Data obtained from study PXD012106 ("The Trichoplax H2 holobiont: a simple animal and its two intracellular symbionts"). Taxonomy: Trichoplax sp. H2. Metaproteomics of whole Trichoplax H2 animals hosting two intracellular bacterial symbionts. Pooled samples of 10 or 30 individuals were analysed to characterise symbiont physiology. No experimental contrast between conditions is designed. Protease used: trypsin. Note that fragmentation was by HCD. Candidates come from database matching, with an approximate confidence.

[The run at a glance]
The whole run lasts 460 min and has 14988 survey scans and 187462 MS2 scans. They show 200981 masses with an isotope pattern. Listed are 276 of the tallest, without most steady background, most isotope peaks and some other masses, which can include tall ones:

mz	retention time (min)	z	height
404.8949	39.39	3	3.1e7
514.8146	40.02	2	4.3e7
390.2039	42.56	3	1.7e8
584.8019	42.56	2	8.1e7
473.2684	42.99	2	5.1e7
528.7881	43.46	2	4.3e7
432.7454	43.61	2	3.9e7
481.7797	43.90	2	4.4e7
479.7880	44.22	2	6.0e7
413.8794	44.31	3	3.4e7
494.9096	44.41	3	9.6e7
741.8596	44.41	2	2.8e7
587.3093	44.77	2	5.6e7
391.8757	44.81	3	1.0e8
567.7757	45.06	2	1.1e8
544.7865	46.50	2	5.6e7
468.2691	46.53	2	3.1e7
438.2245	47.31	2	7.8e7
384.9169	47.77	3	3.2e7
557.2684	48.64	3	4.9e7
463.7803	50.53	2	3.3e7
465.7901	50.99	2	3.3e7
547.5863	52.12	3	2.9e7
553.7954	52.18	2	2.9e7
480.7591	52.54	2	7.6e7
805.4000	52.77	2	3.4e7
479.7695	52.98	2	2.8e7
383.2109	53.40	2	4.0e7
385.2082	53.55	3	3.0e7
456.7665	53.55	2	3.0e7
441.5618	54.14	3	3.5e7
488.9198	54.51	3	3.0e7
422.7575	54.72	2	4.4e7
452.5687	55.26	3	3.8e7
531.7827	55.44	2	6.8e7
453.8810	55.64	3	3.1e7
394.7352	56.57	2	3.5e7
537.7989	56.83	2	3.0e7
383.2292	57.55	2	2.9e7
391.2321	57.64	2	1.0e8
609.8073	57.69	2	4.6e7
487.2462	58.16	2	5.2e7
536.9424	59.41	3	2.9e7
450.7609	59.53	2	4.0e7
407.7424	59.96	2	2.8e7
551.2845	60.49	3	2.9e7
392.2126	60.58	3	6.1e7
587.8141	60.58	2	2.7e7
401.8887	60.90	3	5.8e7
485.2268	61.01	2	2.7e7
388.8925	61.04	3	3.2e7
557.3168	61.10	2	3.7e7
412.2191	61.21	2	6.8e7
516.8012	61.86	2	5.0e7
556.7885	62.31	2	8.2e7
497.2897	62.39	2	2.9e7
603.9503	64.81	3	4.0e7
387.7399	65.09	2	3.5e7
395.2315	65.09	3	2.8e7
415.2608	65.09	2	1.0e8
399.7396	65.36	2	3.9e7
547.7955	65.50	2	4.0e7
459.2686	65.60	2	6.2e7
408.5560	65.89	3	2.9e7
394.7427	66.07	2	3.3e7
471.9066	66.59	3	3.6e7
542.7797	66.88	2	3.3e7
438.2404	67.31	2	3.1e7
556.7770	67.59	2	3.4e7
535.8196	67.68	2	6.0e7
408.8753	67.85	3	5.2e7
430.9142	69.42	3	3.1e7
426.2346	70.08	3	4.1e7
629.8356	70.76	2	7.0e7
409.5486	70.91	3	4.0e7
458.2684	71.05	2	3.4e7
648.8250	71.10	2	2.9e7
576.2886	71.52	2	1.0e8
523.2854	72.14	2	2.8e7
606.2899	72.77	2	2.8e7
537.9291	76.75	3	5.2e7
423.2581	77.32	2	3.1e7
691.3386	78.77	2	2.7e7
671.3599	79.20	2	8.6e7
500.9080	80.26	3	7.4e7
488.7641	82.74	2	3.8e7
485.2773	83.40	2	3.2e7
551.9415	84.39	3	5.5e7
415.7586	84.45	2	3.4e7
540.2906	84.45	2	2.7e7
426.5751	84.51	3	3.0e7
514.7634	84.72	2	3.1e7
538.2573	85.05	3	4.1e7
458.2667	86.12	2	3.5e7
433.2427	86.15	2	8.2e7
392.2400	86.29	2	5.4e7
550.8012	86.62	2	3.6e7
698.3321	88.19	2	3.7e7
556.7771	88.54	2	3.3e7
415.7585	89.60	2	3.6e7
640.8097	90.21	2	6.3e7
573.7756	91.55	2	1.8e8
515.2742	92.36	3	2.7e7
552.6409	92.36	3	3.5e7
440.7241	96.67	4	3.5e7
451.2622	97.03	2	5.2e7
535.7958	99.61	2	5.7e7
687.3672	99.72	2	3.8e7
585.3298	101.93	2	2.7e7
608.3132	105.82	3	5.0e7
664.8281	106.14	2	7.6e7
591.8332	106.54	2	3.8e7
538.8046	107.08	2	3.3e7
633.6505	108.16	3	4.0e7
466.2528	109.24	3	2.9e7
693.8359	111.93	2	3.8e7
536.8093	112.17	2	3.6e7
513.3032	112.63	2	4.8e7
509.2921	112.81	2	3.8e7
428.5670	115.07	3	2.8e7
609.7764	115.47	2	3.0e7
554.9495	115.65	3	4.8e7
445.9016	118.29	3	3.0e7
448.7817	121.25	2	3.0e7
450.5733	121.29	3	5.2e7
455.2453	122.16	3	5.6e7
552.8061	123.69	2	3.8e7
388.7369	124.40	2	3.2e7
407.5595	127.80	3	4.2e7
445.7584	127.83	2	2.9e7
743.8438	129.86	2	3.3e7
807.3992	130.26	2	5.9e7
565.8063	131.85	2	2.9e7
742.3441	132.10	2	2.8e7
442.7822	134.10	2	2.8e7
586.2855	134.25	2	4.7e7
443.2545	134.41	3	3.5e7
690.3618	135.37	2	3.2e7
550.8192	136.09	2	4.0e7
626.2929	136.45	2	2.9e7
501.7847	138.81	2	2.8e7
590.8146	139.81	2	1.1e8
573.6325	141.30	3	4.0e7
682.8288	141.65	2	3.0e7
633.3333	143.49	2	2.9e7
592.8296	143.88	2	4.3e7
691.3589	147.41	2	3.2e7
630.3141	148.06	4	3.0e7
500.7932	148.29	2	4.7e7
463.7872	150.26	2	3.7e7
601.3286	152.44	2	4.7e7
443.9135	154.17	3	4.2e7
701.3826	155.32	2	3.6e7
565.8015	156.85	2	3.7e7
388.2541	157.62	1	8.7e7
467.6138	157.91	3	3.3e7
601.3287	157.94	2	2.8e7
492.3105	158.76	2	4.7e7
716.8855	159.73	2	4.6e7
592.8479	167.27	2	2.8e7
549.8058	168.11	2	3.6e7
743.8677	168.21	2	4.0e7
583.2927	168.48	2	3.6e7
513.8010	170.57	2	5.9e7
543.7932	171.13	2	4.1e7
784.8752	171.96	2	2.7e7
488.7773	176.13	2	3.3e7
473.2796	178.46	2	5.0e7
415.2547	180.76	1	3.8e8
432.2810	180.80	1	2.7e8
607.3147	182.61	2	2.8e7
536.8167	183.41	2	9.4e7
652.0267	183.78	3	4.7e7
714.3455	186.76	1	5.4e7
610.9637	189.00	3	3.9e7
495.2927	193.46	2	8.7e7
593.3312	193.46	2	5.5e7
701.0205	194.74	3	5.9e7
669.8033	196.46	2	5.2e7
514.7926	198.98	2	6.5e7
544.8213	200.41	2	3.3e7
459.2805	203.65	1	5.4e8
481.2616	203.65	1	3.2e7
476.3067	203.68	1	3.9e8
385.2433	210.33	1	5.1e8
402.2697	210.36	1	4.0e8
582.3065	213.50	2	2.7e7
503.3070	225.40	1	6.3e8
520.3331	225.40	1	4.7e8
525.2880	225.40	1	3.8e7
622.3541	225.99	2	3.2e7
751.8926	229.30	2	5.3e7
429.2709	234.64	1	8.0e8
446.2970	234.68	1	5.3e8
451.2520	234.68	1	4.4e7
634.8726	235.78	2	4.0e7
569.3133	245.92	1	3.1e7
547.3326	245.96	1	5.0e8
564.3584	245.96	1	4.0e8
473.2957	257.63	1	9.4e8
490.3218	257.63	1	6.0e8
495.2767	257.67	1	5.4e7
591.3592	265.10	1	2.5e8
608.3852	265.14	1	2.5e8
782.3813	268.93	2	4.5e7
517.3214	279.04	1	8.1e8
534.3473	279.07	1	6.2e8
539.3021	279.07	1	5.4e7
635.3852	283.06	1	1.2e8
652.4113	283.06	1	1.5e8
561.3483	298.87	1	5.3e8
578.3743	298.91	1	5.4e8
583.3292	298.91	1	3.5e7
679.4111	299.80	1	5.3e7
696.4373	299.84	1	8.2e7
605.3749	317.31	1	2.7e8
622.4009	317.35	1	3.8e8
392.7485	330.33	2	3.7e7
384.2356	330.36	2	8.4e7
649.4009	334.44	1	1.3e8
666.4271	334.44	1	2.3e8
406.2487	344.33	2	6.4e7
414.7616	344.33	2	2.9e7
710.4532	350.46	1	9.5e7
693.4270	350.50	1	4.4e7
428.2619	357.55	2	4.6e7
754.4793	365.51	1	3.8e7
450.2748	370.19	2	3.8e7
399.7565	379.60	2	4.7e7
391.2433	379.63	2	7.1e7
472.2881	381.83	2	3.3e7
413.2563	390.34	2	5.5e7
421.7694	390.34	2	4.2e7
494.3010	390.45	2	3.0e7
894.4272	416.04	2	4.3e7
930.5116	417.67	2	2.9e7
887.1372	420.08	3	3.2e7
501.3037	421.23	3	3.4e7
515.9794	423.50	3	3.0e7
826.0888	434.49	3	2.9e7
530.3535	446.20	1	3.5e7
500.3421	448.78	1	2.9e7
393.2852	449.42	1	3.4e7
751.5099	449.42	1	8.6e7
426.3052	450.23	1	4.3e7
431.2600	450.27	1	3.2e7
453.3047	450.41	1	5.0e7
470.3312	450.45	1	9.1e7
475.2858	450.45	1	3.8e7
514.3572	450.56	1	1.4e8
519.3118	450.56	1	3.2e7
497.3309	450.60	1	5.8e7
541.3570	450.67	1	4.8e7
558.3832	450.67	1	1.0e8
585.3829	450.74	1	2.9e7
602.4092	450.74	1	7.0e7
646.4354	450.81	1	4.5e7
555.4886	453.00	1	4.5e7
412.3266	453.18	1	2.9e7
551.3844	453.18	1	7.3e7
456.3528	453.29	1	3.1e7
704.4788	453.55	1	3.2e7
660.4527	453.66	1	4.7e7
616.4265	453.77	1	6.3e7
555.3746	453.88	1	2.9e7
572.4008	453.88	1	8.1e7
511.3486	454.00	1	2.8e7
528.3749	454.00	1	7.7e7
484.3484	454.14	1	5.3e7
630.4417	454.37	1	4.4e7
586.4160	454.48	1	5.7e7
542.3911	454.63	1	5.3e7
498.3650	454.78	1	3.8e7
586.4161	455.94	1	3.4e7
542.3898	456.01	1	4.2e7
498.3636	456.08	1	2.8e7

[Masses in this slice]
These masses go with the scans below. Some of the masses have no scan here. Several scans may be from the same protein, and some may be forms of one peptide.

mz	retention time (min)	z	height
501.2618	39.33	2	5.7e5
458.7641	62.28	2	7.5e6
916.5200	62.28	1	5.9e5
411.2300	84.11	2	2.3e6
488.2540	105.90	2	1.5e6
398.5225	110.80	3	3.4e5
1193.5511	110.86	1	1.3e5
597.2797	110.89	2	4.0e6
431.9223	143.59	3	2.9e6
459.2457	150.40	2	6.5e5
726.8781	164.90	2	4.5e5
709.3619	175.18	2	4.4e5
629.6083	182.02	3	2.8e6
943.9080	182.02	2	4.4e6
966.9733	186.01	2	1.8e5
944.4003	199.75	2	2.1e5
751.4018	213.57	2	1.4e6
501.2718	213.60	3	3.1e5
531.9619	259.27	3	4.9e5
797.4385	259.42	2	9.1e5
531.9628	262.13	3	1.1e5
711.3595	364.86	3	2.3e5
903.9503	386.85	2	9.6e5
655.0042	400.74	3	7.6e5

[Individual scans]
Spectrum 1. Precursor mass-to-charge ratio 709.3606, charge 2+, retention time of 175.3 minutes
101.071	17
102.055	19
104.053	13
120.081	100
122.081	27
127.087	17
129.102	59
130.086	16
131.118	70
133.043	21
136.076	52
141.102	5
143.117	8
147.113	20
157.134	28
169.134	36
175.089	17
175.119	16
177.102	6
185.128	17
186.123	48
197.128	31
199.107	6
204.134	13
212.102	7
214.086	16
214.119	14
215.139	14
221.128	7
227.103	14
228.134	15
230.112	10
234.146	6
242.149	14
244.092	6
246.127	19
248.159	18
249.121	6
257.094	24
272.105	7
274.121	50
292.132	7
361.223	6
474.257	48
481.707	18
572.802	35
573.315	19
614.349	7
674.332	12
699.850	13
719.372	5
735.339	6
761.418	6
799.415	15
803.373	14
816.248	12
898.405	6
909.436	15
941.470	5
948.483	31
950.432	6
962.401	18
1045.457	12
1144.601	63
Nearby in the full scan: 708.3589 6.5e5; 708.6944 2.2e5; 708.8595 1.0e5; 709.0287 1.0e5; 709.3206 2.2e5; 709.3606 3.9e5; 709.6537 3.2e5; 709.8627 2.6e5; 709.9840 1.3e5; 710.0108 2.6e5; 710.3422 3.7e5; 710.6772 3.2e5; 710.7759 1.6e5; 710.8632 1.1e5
First choice: LC(+57.02)PVTQIC(+57.02)EIGK [90%]
Explained peaks: 147.113 y1, 204.134 y2, 719.372 y6, 948.483 y8, 1144.601 y10, 572.802 y10 2+, 274.121 b2, 129.102 y1-H2O, 130.086 y1-NH3, 186.123 y2-H2O, 246.127 a2, 101.071 immonium Q, 102.055 immonium E, 133.043 immonium C(cam)

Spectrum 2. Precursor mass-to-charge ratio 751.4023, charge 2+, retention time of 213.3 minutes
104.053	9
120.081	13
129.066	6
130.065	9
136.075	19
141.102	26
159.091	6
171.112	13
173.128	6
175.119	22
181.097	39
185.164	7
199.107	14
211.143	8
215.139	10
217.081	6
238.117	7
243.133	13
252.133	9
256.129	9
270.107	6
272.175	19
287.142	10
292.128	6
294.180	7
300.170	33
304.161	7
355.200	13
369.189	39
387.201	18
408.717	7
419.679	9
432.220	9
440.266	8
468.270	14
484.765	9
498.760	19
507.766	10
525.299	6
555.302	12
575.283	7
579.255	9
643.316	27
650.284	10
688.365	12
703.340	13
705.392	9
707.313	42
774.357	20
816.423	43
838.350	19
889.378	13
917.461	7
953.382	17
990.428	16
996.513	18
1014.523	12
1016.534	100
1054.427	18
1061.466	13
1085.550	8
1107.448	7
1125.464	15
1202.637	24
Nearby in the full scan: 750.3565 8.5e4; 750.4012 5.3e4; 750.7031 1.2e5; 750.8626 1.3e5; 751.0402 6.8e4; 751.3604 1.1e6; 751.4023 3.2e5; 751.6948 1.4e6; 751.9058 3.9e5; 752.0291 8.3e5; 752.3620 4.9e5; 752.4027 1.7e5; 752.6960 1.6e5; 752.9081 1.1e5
First choice: IWSVPTTGITEAAR [90%]
Explained peaks: 175.119 y1, 1016.534 y10, 1202.637 y12, 300.170 b2, 387.201 b3, 369.189 b3-H2O, 272.175 a2, 159.091 immonium W

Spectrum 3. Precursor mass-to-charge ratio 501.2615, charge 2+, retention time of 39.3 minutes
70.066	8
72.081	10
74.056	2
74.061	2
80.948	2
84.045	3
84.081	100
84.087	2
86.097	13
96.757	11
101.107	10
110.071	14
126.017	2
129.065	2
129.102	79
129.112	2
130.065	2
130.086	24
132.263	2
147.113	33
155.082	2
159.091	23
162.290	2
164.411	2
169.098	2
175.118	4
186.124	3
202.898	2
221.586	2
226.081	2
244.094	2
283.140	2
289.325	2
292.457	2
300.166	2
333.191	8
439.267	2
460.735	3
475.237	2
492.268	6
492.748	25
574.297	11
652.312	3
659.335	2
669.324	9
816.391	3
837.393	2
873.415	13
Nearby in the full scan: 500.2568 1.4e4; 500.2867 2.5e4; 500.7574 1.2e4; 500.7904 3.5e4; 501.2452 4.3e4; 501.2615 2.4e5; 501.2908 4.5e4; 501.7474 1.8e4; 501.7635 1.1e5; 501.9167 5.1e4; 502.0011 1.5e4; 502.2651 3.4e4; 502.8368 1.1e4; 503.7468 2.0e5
First choice: KGNQGPSWK [99%]
Explained peaks: 147.113 y1, 333.191 y2, 574.297 y5, 816.391 y7, 873.415 y8, 186.124 b2, 300.166 b3, 669.324 b7, 129.102 y1-H2O, 130.086 y1-NH3, 169.098 b2-NH3, 283.140 b3-NH3, 652.312 b7-NH3, 837.393 b8-H2O, 101.107 a1, 492.748 precursor-NH3 2+, 70.066 immonium P, 84.045 immonium Q-NH3, 84.081 immonium K-NH3, 159.091 immonium W

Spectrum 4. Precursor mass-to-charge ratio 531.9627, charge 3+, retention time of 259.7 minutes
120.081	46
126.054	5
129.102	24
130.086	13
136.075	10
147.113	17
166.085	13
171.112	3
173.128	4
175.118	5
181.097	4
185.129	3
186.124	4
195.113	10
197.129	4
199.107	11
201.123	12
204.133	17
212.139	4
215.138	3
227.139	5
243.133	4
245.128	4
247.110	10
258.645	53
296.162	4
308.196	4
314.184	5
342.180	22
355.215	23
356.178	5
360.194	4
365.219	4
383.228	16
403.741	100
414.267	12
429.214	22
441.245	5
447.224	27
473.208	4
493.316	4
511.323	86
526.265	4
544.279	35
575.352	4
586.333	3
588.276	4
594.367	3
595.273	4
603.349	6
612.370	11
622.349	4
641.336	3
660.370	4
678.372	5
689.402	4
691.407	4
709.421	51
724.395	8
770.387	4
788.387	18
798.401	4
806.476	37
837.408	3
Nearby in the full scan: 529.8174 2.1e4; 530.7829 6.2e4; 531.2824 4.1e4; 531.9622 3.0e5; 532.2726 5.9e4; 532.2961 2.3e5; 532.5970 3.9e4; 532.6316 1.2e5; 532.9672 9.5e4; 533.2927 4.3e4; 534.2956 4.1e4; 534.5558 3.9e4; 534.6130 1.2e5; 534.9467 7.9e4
First choice: VM(+15.99)ISPPFPPTPPIGK [99%]
Explained peaks: 147.113 y1, 204.133 y2, 414.267 y4, 511.323 y5, 612.370 y6, 709.421 y7, 355.215 y7 2+, 806.476 y8, 403.741 y8 2+, 247.110 b2, 360.194 b3, 447.224 b4, 544.279 b5, 641.336 b6, 129.102 y1-H2O, 130.086 y1-NH3, 186.124 y2-H2O, 691.407 y7-H2O, 342.180 b3-H2O, 383.228 b4-CH4SO, 429.214 b4-H2O, 526.265 b5-H2O, 770.387 b7-H2O, 171.112 internal-IG, 173.128 internal-IS-CO, 181.097 internal-PT-H2O, 195.113 internal-PP, 199.107 internal-PT, 201.123 internal-IS, 245.128 internal-PF, 296.162 internal-PPT, 308.196 internal-PPI, 365.219 internal-PPIG, 603.349 internal-PPTPPI, 120.081 immonium F

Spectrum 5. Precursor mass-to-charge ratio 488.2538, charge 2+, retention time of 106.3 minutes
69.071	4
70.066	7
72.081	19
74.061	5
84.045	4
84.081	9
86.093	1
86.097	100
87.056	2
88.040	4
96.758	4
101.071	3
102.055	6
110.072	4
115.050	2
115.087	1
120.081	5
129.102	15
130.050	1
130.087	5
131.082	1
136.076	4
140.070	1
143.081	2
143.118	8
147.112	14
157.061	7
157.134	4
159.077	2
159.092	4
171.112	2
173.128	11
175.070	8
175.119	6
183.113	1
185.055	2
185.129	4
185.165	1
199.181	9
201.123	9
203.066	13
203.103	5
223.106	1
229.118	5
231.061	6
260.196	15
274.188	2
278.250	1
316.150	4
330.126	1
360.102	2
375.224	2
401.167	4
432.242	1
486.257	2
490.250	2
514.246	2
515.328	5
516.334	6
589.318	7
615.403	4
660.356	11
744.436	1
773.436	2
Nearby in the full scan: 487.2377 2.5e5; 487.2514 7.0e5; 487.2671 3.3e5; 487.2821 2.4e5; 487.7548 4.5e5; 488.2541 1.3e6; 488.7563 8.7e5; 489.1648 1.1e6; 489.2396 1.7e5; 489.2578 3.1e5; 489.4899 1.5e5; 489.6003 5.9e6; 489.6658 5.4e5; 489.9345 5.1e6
First choice: SDIAVDDIK [99%]
Explained peaks: 147.112 y1, 260.196 y2, 375.224 y3, 490.250 y4, 589.318 y5, 660.356 y6, 773.436 y7, 203.066 b2, 316.150 b3, 486.257 b5, 129.102 y1-H2O, 130.087 y1-NH3, 185.055 b2-H2O, 175.070 a2, 143.118 internal-AV-CO, 157.134 internal-IA-CO, 171.112 internal-AV, 185.129 internal-IA, 201.123 internal-DI-CO, 229.118 internal-DI, 231.061 internal-DD, 330.126 internal-VDD, 401.167 internal-AVDD, 72.081 immonium V, 84.081 immonium K-NH3, 86.097 immonium L/I, 88.040 immonium D

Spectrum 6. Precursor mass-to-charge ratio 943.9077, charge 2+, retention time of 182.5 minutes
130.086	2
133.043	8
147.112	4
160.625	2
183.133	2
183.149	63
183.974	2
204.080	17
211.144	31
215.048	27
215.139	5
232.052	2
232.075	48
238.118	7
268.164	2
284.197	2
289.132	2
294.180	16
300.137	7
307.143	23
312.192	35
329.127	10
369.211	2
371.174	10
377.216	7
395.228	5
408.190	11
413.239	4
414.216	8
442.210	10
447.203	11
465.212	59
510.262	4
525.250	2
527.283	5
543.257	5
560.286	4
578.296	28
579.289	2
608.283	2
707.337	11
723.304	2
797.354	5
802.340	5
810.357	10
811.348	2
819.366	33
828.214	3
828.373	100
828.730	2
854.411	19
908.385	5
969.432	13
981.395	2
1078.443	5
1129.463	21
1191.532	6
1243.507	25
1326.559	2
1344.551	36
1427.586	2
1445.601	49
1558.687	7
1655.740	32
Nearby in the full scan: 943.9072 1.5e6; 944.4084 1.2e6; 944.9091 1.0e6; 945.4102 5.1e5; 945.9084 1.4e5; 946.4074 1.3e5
First choice: AC(+57.02)PLTTNC(+57.02)DFEIGTC(+57.02)K [99%]
Explained peaks: 147.112 y1, 307.143 y2, 408.190 y3, 465.212 y4, 578.296 y5, 707.337 y6, 854.411 y7, 969.432 y8, 1129.463 y9, 1243.507 y10, 1344.551 y11, 1445.601 y12, 723.304 y12 2+, 1558.687 y13, 1655.740 y14, 828.373 y14 2+, 908.385 y15 2+, 232.075 b2, 329.127 b3, 442.210 b4, 543.257 b5, 130.086 y1-NH3, 289.132 y2-H2O, 447.203 y4-H2O, 560.286 y5-H2O, 1427.586 y12-H2O, 819.366 y14-H2O 2+, 525.250 b5-H2O, 204.080 a2, 414.216 a4, 183.149 internal-PL-CO, 211.144 internal-PL, 215.139 internal-LT, 294.180 internal-PLT-H2O, 312.192 internal-PLT, 371.174 internal-C(+57.02)PL, 413.239 internal-PLTT, 527.283 internal-PLTTN, 133.043 immonium C(cam)

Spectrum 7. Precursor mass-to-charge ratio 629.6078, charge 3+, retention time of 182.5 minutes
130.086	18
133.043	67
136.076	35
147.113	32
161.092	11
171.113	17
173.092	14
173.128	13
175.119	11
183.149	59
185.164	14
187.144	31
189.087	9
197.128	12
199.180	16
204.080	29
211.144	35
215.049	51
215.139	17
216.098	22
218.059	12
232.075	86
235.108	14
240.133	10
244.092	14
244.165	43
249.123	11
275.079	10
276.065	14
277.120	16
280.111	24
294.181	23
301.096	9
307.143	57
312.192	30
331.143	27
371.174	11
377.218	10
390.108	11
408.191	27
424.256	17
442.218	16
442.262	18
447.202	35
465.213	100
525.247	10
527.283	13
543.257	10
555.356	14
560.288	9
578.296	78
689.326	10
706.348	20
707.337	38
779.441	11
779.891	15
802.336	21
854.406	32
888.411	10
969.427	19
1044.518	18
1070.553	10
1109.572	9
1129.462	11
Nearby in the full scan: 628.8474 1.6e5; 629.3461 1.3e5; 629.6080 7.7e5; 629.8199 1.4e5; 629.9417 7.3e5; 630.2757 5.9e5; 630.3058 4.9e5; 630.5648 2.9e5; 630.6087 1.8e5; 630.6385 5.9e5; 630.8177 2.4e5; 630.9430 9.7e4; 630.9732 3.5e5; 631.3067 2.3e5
Same neutral mass as scan 6, at another charge and at about the same time. Recurring here: scan 6's y2, y3, y4, y5, y6, y7, y8 and y9.
First choice: AC(+57.02)PLTTNC(+57.02)DFEIGTC(+57.02)K [99%]
Explained peaks: 147.113 y1, 307.143 y2, 408.191 y3, 465.213 y4, 578.296 y5, 707.337 y6, 854.406 y7, 969.427 y8, 1129.462 y9, 232.075 b2, 543.257 b5, 130.086 y1-NH3, 447.202 y4-H2O, 560.288 y5-H2O, 689.326 y6-H2O, 525.247 b5-H2O, 204.080 a2, 183.149 internal-PL-CO, 187.144 internal-LT-CO, 197.128 internal-LT-H2O, 211.144 internal-PL, 215.139 internal-LT, 216.098 internal-TN, 249.123 internal-FE-CO, 275.079 internal-NC(+57.02), 276.065 internal-C(+57.02)D, 277.120 internal-FE, 294.181 internal-PLT-H2O, 312.192 internal-PLT, 371.174 internal-C(+57.02)PL, 390.108 internal-NC(+57.02)D, 527.283 internal-PLTTN, 133.043 immonium C(cam)
Probable co-eluting peptide: LGC(+57.02)FSNTGSWSHLPTPK/3 at m/z 630.31, with 171.113 b2, 244.165 y2, 331.143 b3, 442.262 y4, 779.441 y7, 1109.572 y10

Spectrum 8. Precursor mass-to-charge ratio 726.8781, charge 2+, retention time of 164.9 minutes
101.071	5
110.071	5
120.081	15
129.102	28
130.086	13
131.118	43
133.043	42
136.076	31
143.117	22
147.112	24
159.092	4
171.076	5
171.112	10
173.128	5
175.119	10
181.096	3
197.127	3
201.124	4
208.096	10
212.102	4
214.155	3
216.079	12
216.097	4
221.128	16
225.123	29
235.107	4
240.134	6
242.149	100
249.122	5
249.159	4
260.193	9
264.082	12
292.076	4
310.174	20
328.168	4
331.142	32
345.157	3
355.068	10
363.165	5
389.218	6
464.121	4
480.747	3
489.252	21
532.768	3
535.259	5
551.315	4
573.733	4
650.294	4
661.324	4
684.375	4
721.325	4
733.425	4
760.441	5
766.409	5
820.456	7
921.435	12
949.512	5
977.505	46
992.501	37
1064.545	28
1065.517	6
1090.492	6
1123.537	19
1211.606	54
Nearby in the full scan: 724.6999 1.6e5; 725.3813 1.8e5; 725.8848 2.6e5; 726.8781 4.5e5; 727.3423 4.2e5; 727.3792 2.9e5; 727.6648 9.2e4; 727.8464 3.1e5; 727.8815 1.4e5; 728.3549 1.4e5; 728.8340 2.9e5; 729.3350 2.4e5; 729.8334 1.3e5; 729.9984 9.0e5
First choice: IQFSPNTNYQIK [99%]
Explained peaks: 147.112 y1, 260.193 y2, 551.315 y4, 766.409 y6, 977.505 y8, 489.252 y8 2+, 1064.545 y9, 532.768 y9 2+, 1211.606 y10, 242.149 b2, 389.218 b3, 1065.517 b9, 129.102 y1-H2O, 130.086 y1-NH3, 480.747 y8-NH3 2+, 661.324 y11-H2O 2+, 225.123 b2-NH3, 214.155 a2, 212.102 internal-PN, 216.097 internal-NT, 235.107 internal-FS, 345.157 internal-QFS-H2O, 363.165 internal-QFS, 101.071 immonium Q, 120.081 immonium F, 136.076 immonium Y
Probable co-eluting peptide: GIC(+57.02)MGDSGGPLVYK/2 at m/z 727.34, with 171.112 b2, 310.174 y2, 331.142 b3, 733.425 y7, 820.456 y8, 992.501 y10, 1123.537 y11

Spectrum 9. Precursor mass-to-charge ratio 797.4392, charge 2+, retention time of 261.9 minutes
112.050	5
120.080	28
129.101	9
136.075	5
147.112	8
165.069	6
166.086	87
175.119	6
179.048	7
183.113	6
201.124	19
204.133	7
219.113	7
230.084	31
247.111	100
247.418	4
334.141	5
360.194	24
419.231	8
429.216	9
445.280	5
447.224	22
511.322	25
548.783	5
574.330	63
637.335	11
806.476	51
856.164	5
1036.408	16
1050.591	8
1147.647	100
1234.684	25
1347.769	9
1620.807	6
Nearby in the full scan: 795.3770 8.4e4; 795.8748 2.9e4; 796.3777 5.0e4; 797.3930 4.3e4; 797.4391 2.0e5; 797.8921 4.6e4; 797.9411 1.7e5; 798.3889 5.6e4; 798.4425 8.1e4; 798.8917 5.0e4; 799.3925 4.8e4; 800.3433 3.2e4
The same neutral mass as scan 4, in a different charge state, but 2 min later. The peaks in common include that scan's b2, b3, b4, y1, y2, y5 and y8.
First choice: VM(+15.99)ISPPFPPTPPIGK [99%]
Explained peaks: 147.112 y1, 204.133 y2, 511.322 y5, 806.476 y8, 1050.591 y10, 1147.647 y11, 574.330 y11 2+, 1234.684 y12, 1347.769 y13, 247.111 b2, 360.194 b3, 447.224 b4, 129.101 y1-H2O, 183.113 b2-CH4SO, 429.216 b4-H2O, 219.113 a2, 419.231 a4, 201.124 internal-IS, 637.335 internal-PPFPPT, 120.080 immonium F

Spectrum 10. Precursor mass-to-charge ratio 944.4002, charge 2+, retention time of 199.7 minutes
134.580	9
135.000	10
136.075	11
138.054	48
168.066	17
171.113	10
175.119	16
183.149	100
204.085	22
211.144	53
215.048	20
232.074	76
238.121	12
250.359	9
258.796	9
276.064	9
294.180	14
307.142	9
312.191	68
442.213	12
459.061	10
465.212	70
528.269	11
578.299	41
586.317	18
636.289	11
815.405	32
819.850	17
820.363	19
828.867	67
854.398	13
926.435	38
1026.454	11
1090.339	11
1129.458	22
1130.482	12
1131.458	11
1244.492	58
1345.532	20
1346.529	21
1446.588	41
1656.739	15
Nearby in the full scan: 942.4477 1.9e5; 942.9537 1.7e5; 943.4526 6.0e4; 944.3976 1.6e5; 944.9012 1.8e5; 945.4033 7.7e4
Relative to scan 7, the neutral mass is about 0.98 Da heavier. Recurring here: that scan's b2, y2, y4, y5, y7 and y9.
First choice: AC(+57.02)PLTTN(+0.98)C(+57.02)DFEIGTC(+57.02)K [99%]
Explained peaks: 307.142 y2, 465.212 y4, 578.299 y5, 854.398 y7, 1129.458 y9, 1244.492 y10, 1345.532 y11, 1446.588 y12, 1656.739 y14, 828.867 y14 2+, 232.074 b2, 442.213 b4, 819.850 y14-H2O 2+, 820.363 y14-NH3 2+, 171.113 internal-IG, 183.149 internal-PL-CO, 211.144 internal-PL, 276.064 internal-N(+0.98)C(+57.02), 294.180 internal-PLT-H2O, 312.191 internal-PLT, 528.269 internal-PLTTN(+0.98), 1346.529 y11 isotope

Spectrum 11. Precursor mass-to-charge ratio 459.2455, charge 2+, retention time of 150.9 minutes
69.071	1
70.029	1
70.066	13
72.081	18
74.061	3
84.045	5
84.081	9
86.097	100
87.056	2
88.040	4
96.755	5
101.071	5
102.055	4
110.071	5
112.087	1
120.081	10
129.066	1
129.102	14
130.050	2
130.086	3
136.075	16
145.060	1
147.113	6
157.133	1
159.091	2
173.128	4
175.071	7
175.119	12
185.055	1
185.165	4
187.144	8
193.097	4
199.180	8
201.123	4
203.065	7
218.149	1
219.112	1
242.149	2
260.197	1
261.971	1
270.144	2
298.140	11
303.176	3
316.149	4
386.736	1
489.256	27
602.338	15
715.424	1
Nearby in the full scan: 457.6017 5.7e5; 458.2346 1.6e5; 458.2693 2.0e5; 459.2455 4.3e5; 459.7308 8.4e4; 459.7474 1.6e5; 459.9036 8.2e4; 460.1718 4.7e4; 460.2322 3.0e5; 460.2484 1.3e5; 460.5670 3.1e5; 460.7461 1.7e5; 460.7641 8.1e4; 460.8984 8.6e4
First choice: DSLIWQR [50%]; or DSLLWQR [50%]
I/L variants: identical fragment masses.
Explained peaks under the best match: 175.119 y1, 303.176 y2, 489.256 y3, 602.338 y4, 715.424 y5, 203.065 b2, 316.149 b3, 185.055 b2-H2O, 298.140 b3-H2O, 88.040 a1, 175.071 a2, 173.128 internal-SL-CO, 201.123 internal-SL, 84.045 immonium Q-NH3, 86.097 immonium L/I, 101.071 immonium Q, 112.087 immonium R-NH3, 159.091 immonium W

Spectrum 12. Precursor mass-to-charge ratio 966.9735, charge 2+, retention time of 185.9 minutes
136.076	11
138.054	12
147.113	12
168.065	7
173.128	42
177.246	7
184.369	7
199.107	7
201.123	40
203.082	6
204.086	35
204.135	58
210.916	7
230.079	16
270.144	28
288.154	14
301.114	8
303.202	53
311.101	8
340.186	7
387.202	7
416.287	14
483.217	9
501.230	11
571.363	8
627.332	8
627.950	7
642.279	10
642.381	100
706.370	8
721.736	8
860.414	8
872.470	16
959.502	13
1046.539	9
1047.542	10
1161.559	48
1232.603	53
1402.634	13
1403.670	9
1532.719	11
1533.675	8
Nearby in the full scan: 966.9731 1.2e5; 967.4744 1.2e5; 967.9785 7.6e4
First choice: SLSIDNAADSSTEPEIVGK [99%]
Explained peaks: 147.113 y1, 204.135 y2, 303.202 y3, 416.287 y4, 642.381 y6, 872.470 y8, 959.502 y9, 1046.539 y10, 1161.559 y11, 1232.603 y12, 1532.719 y15, 201.123 b2, 288.154 b3, 270.144 b3-H2O, 173.128 a2, 230.079 internal-DN, 301.114 internal-DNA, 340.186 internal-PEI, 1047.542 y10 isotope

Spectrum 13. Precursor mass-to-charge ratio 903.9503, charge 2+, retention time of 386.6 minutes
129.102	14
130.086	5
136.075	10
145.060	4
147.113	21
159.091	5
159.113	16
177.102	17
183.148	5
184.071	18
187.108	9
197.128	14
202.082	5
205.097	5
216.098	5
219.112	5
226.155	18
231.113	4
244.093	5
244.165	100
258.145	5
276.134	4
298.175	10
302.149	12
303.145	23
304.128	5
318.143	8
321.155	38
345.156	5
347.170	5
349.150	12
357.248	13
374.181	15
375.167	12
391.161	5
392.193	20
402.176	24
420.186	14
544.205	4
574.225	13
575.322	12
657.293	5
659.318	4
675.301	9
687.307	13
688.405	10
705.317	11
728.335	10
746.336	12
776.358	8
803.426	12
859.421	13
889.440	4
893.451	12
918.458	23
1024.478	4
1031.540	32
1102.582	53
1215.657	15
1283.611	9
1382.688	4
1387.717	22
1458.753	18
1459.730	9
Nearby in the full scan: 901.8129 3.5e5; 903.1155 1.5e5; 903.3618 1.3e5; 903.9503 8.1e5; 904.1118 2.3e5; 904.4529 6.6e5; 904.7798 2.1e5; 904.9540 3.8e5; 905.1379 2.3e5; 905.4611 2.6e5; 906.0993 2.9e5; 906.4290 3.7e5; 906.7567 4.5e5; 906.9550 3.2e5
First choice: GSGFAGDIALDDISMIPK [99%]
Explained peaks: 147.113 y1, 244.165 y2, 357.248 y3, 575.322 y5, 688.405 y6, 803.426 y7, 918.458 y8, 1031.540 y9, 1102.582 y10, 1215.657 y11, 1387.717 y13, 1458.753 y14, 145.060 b2, 202.082 b3, 349.150 b4, 420.186 b5, 705.317 b8, 776.358 b9, 889.440 b10, 129.102 y1-H2O, 130.086 y1-NH3, 226.155 y2-H2O, 184.071 b3-H2O, 402.176 b5-H2O, 574.225 b7-H2O, 687.307 b8-H2O, 321.155 a4, 392.193 a5, 177.102 internal-GF-CO, 205.097 internal-GF, 219.112 internal-FA, 244.093 internal-AGD, 276.134 internal-GFA, 391.161 internal-FAGD

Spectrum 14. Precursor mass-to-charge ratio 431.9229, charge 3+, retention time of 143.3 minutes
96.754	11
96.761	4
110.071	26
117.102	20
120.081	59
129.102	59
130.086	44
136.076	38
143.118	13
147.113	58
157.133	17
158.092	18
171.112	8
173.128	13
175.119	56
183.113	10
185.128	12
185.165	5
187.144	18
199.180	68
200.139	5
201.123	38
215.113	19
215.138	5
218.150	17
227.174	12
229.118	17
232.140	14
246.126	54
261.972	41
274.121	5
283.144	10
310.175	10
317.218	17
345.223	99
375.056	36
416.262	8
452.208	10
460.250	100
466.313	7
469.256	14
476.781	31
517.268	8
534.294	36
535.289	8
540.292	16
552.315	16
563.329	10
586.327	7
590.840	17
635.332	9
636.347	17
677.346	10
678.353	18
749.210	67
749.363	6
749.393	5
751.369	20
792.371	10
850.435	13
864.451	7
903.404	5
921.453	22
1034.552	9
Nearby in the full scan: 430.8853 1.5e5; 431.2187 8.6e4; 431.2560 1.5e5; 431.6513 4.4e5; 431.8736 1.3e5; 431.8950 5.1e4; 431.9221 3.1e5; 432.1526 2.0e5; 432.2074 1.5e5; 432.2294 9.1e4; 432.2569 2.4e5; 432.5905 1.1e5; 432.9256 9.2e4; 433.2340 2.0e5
First choice: LLDLGPRPDVAK [99%]
Explained peaks: 147.113 y1, 218.150 y2, 317.218 y3, 476.781 y9 2+, 534.294 y10 2+, 590.840 y11 2+, 227.174 b2, 129.102 y1-H2O, 130.086 y1-NH3, 200.139 y2-H2O, 201.123 y2-NH3, 199.180 a2, 636.347 internal-PRPDVA

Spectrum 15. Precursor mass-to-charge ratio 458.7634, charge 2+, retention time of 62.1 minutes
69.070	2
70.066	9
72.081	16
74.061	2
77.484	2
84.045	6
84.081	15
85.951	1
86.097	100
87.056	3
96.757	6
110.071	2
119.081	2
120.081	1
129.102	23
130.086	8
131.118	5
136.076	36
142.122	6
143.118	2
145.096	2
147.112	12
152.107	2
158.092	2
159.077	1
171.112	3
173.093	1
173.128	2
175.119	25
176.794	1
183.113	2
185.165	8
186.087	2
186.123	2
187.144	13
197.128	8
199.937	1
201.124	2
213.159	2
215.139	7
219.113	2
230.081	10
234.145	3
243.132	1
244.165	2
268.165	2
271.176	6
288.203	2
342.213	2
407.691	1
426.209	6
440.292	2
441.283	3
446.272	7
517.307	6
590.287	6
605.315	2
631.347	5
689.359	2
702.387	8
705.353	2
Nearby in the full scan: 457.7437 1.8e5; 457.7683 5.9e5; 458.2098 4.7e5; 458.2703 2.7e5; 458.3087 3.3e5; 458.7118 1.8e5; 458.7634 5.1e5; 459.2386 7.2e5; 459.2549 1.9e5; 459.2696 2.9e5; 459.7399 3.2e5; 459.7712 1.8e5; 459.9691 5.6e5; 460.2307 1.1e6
First choice: LTANAGTLR [99%]
Explained peaks: 175.119 y1, 288.203 y2, 446.272 y4, 517.307 y5, 631.347 y6, 702.387 y7, 215.139 b2, 158.092 y1-NH3, 271.176 y2-NH3, 197.128 b2-H2O, 268.165 b3-H2O, 187.144 a2, 145.096 internal-TA-CO, 159.077 internal-GT, 173.093 internal-TA, 186.087 internal-AN, 74.061 immonium T, 86.097 immonium L/I, 87.056 immonium N

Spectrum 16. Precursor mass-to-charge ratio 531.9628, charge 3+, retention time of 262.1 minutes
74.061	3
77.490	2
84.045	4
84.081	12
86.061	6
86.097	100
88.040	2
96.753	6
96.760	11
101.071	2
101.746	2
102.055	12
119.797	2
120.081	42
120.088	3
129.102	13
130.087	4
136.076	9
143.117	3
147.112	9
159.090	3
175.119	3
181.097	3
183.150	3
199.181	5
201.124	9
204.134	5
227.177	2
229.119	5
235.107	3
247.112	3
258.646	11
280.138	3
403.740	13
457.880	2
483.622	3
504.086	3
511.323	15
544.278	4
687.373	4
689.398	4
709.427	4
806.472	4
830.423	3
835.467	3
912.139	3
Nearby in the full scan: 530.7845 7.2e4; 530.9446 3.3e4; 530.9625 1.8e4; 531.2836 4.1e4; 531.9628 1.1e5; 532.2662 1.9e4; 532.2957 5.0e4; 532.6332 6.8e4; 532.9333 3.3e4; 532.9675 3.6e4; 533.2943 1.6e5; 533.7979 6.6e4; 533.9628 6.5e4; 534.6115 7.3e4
Same precursor as scan 4, but 2 min later. Recurring here: that scan's b2, b5, y1, y2, y5, y7, y8 and y8 2+.
First choice: VM(+15.99)ISPPFPPTPPIGK [99%]
Explained peaks: 147.112 y1, 74.061 y1 2+, 204.134 y2, 511.323 y5, 709.427 y7, 806.472 y8, 403.740 y8 2+, 247.112 b2, 544.278 b5, 129.102 y1-H2O, 130.087 y1-NH3, 201.124 internal-IS, 84.081 immonium K-NH3, 86.097 immonium L/I, 120.081 immonium F

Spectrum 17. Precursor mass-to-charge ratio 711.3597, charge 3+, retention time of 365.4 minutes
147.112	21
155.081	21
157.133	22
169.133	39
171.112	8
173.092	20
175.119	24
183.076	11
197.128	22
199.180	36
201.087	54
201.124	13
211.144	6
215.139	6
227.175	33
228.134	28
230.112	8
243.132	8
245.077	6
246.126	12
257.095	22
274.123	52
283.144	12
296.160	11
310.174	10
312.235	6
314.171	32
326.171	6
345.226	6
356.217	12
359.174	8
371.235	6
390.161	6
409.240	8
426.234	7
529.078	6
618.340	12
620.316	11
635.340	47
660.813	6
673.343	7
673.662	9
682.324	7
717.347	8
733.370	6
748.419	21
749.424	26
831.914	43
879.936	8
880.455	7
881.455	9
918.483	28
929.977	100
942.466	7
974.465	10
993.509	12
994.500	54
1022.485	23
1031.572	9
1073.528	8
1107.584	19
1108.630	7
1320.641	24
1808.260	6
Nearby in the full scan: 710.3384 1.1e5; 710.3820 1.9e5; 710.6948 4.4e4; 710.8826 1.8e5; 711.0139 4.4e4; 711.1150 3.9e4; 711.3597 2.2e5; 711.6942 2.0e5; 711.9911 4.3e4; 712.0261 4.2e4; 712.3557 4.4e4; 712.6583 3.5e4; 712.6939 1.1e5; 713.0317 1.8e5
Compared with scan 1, this peptide measures about 714.35 Da heavier. The peaks in common include that scan's b2. Moved by the same mass, divided by the ion's charge: that scan's y2 to 918.483 (y8 here), y10 2+ to 929.977 (y16 2+ here).
First choice: LC(+57.02)PVTQIC(+57.02)EIGKDC(+57.02)IGLR [99%]
Explained peaks: 175.119 y1, 345.226 y3, 618.340 y5, 733.370 y6, 918.483 y8, 1031.572 y9, 1320.641 y11, 660.813 y11 2+, 831.914 y14 2+, 881.455 y15 2+, 929.977 y16 2+, 673.662 y17 3+, 274.123 b2, 682.324 b6-NH3, 246.126 a2, 426.234 internal-PVTQ

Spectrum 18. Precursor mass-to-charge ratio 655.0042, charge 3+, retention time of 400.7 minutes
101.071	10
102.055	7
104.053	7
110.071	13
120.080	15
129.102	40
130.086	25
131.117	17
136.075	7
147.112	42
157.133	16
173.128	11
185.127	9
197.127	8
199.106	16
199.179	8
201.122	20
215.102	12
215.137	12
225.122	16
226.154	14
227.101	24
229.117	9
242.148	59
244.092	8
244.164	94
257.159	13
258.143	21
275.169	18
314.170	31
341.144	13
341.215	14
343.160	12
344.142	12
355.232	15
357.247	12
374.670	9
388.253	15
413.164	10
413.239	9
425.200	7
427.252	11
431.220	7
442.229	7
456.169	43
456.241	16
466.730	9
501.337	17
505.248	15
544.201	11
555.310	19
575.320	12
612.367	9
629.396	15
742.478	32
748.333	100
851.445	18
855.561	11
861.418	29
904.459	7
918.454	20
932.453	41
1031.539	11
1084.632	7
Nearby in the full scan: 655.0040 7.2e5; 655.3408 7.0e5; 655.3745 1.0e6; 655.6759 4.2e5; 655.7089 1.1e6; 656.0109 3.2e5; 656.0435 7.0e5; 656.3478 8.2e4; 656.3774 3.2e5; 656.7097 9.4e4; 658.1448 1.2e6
Relative to scan 13, the neutral mass is about 156.10 Da heavier. The peaks in common include scan 13's y1, y2, y3, y5, y8 and y9. Shifted by that mass: that scan's b4 to 505.248 (b5 here), b8 to 861.418 (b9 here), b9 to 932.453 (b10 here).
First choice: RGSGFAGDIALDDISMIPK [99%]
Explained peaks: 147.112 y1, 244.164 y2, 357.247 y3, 575.320 y5, 918.454 y8, 1031.539 y9, 505.248 b5, 748.333 b8, 374.670 b8 2+, 861.418 b9, 932.453 b10, 466.730 b10 2+, 129.102 y1-H2O, 130.086 y1-NH3, 226.154 y2-H2O, 904.459 a10, 244.092 internal-AGD, 344.142 internal-LDD, 413.239 internal-DIAL, 104.053 immonium M, 120.080 immonium F

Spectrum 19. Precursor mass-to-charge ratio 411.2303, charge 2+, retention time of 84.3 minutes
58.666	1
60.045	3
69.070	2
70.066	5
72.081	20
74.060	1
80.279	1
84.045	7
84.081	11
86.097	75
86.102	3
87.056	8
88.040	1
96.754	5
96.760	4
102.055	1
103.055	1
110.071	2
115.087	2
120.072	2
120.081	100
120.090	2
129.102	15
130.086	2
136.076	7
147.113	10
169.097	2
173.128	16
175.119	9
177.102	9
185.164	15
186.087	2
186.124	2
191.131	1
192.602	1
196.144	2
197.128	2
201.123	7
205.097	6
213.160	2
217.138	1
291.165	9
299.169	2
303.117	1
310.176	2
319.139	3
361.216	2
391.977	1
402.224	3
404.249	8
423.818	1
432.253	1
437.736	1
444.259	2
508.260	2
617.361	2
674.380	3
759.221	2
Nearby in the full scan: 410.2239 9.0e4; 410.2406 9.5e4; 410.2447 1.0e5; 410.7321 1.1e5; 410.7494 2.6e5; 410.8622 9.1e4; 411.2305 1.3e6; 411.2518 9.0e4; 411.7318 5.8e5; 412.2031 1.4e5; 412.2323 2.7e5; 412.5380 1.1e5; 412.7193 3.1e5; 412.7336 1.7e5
First choice: FGNVLGSK [99%]
Explained peaks: 147.113 y1, 291.165 y3, 404.249 y4, 617.361 y6, 674.380 y7, 205.097 b2, 319.139 b3, 129.102 y1-H2O, 130.086 y1-NH3, 177.102 a2, 402.224 precursor-H2O 2+, 185.164 internal-VL-CO, 213.160 internal-VL, 60.045 immonium S, 72.081 immonium V, 84.081 immonium K-NH3, 86.097 immonium L/I, 87.056 immonium N, 120.081 immonium F

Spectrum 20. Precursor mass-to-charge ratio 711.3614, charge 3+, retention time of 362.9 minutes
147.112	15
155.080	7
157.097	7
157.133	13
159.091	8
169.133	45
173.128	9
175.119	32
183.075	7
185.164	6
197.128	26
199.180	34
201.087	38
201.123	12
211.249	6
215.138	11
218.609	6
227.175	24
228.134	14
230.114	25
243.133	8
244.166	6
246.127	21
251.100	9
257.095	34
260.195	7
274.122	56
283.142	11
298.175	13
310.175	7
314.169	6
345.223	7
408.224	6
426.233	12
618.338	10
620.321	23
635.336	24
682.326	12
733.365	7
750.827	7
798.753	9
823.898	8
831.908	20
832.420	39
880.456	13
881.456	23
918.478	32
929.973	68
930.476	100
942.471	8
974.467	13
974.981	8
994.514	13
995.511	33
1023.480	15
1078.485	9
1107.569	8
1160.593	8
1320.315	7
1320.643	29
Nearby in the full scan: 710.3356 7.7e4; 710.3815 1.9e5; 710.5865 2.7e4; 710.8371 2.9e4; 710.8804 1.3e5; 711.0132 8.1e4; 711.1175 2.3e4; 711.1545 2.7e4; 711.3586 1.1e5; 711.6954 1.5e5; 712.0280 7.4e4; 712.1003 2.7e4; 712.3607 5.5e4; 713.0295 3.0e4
The same precursor as scan 17, but 3 min earlier. Recurring here: scan 17's y3, y5, y6, y8, y11, y14 2+, y15 2+ and y16 2+.
First choice: LC(+57.02)PVTQIC(+57.02)EIGKDC(+57.02)IGLR [99%]
Explained peaks: 175.119 y1, 345.223 y3, 618.338 y5, 733.365 y6, 918.478 y8, 1160.593 y10, 1320.643 y11, 831.908 y14 2+, 881.456 y15 2+, 929.973 y16 2+, 620.321 y16 3+, 274.122 b2, 682.326 b6-NH3, 246.127 a2, 298.175 internal-PVT, 426.233 internal-PVTQ, 930.476 y16 2+ isotope

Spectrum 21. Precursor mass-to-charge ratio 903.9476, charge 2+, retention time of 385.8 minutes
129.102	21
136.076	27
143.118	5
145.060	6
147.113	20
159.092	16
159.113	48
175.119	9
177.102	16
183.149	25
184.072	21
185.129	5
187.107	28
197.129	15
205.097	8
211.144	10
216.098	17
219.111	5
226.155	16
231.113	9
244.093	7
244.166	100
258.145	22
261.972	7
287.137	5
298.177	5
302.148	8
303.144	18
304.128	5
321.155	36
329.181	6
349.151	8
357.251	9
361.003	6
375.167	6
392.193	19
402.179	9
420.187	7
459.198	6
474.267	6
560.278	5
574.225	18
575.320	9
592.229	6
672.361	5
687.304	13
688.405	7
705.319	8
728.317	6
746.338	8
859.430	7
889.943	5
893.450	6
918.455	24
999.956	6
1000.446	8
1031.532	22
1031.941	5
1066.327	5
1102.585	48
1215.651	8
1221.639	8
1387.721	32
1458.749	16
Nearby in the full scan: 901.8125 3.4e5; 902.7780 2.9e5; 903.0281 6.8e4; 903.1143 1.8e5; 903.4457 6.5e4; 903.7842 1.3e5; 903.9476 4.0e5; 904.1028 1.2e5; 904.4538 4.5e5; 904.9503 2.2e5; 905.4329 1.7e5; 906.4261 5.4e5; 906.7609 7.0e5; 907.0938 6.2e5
The same precursor as scan 13. The peaks in common include scan 13's y5, y6, y8, y9, y10, y11, y13 and y14.
First choice: GSGFAGDIALDDISMIPK [99%]
Explained peaks: 147.113 y1, 244.166 y2, 357.251 y3, 575.320 y5, 688.405 y6, 918.455 y8, 1031.532 y9, 1102.585 y10, 1215.651 y11, 1387.721 y13, 1458.749 y14, 145.060 b2, 349.151 b4, 420.187 b5, 592.229 b7, 705.319 b8, 129.102 y1-H2O, 226.155 y2-H2O, 184.072 b3-H2O, 402.179 b5-H2O, 459.198 b6-H2O, 574.225 b7-H2O, 687.304 b8-H2O, 321.155 a4, 392.193 a5, 177.102 internal-GF-CO, 183.149 internal-IP-CO, 185.129 internal-IA, 205.097 internal-GF, 211.144 internal-IP, 219.111 internal-FA, 244.093 internal-AGD

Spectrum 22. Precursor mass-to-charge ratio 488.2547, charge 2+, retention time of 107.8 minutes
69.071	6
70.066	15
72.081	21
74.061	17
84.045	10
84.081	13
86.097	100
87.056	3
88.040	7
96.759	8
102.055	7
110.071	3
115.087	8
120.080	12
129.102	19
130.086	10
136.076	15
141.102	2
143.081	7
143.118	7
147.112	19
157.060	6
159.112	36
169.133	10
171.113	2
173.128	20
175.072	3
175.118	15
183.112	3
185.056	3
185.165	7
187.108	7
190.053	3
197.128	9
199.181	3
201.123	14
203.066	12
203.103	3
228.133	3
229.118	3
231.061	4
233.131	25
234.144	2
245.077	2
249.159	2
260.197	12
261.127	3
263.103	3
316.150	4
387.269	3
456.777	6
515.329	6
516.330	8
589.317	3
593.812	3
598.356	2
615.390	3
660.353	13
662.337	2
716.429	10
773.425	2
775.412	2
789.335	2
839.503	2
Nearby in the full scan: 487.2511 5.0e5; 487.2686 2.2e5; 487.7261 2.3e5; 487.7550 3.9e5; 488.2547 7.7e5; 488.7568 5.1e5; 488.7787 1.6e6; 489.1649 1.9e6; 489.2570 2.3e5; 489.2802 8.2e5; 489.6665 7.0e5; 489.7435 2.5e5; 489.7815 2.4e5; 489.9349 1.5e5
Same precursor as scan 5, but 2 min later. Recurring here: that scan's b2, b3, y1, y2, y5 and y6.
First choice: SDIAVDDIK [99%]
Explained peaks: 147.112 y1, 260.197 y2, 589.317 y5, 660.353 y6, 203.066 b2, 316.150 b3, 129.102 y1-H2O, 130.086 y1-NH3, 185.056 b2-H2O, 175.072 a2, 72.081 immonium V, 84.081 immonium K-NH3, 86.097 immonium L/I, 88.040 immonium D

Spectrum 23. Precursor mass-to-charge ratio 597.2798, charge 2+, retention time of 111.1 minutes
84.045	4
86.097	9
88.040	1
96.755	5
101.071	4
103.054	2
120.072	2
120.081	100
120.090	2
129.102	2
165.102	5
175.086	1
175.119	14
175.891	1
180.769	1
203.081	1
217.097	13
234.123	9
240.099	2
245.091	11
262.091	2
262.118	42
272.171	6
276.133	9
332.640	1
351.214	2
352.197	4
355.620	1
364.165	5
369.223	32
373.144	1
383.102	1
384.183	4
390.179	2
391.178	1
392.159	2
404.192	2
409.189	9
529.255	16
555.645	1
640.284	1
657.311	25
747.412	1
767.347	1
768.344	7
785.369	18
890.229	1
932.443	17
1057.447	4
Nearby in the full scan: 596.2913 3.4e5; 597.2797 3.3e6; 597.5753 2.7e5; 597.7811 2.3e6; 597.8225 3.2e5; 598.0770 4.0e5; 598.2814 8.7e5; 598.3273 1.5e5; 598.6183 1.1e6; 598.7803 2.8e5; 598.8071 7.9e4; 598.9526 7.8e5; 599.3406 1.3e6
First choice: FNFQQC(+57.02)PPR [99%]
Explained peaks: 175.119 y1, 272.171 y2, 369.223 y3, 529.255 y4, 657.311 y5, 785.369 y6, 932.443 y7, 262.118 b2, 409.189 b3, 351.214 y3-H2O, 352.197 y3-NH3, 640.284 y5-NH3, 768.344 y6-NH3, 245.091 b2-NH3, 391.178 b3-H2O, 392.159 b3-NH3, 234.123 a2, 276.133 internal-FQ, 390.179 internal-NFQ, 404.192 internal-FQQ, 84.045 immonium Q-NH3, 101.071 immonium Q, 120.081 immonium F

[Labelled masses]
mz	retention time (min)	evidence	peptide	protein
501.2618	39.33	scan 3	KGNQGPSWK	MAM domain-containing protein (B3S5U0)
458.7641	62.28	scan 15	LTANAGTLR	MAM domain-containing protein (B3S5U0)
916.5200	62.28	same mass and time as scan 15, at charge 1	LTANAGTLR	MAM domain-containing protein (B3S5U0)
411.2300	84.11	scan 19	FGNVLGSK	MAM domain-containing protein (B3S5U0)
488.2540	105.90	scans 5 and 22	SDIAVDDIK	MAM domain-containing protein (B3S5U0)
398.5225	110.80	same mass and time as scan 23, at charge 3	FNFQQC(+57.02)PPR	MAM domain-containing protein (B3S5U0)
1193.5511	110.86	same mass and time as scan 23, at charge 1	FNFQQC(+57.02)PPR	MAM domain-containing protein (B3S5U0)
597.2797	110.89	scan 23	FNFQQC(+57.02)PPR	MAM domain-containing protein (B3S5U0)
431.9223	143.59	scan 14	LLDLGPRPDVAK	Coatomer subunit alpha (B3RTT6)
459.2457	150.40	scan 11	DSLIWQR (I or L uncertain)	MAM domain-containing protein (B3S5U0)
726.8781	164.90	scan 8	IQFSPNTNYQIK	MAM domain-containing protein (B3S5U0)
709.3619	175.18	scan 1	LC(+57.02)PVTQIC(+57.02)EIGK	Coatomer subunit alpha (B3RTT6)
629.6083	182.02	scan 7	AC(+57.02)PLTTNC(+57.02)DFEIGTC(+57.02)K	MAM domain-containing protein (B3S5U0)
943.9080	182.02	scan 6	AC(+57.02)PLTTNC(+57.02)DFEIGTC(+57.02)K	MAM domain-containing protein (B3S5U0)
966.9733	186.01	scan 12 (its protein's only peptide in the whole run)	SLSIDNAADSSTEPEIVGK	General transcription factor IIF subunit 2 (B3S5M8) (rests on one peptide)
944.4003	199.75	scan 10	AC(+57.02)PLTTN(+0.98)C(+57.02)DFEIGTC(+57.02)K	MAM domain-containing protein (B3S5U0)
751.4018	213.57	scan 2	IWSVPTTGITEAAR	MAM domain-containing protein (B3S5U0)
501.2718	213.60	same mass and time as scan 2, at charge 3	IWSVPTTGITEAAR	MAM domain-containing protein (B3S5U0)
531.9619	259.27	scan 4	VM(+15.99)ISPPFPPTPPIGK	MAM domain-containing protein (B3S5U0)
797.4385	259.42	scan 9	VM(+15.99)ISPPFPPTPPIGK	MAM domain-containing protein (B3S5U0)
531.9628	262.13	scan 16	VM(+15.99)ISPPFPPTPPIGK	MAM domain-containing protein (B3S5U0)
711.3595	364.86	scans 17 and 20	LC(+57.02)PVTQIC(+57.02)EIGKDC(+57.02)IGLR	Coatomer subunit alpha (B3RTT6)
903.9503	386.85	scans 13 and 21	GSGFAGDIALDDISMIPK	MAM domain-containing protein (B3S5U0)
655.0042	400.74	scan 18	RGSGFAGDIALDDISMIPK	MAM domain-containing protein (B3S5U0)

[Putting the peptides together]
- Scans 1, 14, 17 and 20: 3 peptides of Coatomer subunit alpha (TRIADDRAFT_24616, B3RTT6, Trichoplax adhaerens). These scans cover residues 1126-1137 and 1198-1215 of its 1222 residues.
- Scans 2, 3, 4, 5, 6, 7, 8, 9, 10, 11, 13, 15, 16, 18, 19, 21, 22 and 23: 12 peptides of MAM domain-containing protein (TRIADDRAFT_64188, B3S5U0, Trichoplax adhaerens). These scans cover residues 121-127, 140-151, 156-190, 243-257, 265-273, 626-633, 638-646, 673-690 and 796-809 of its 4197 residues.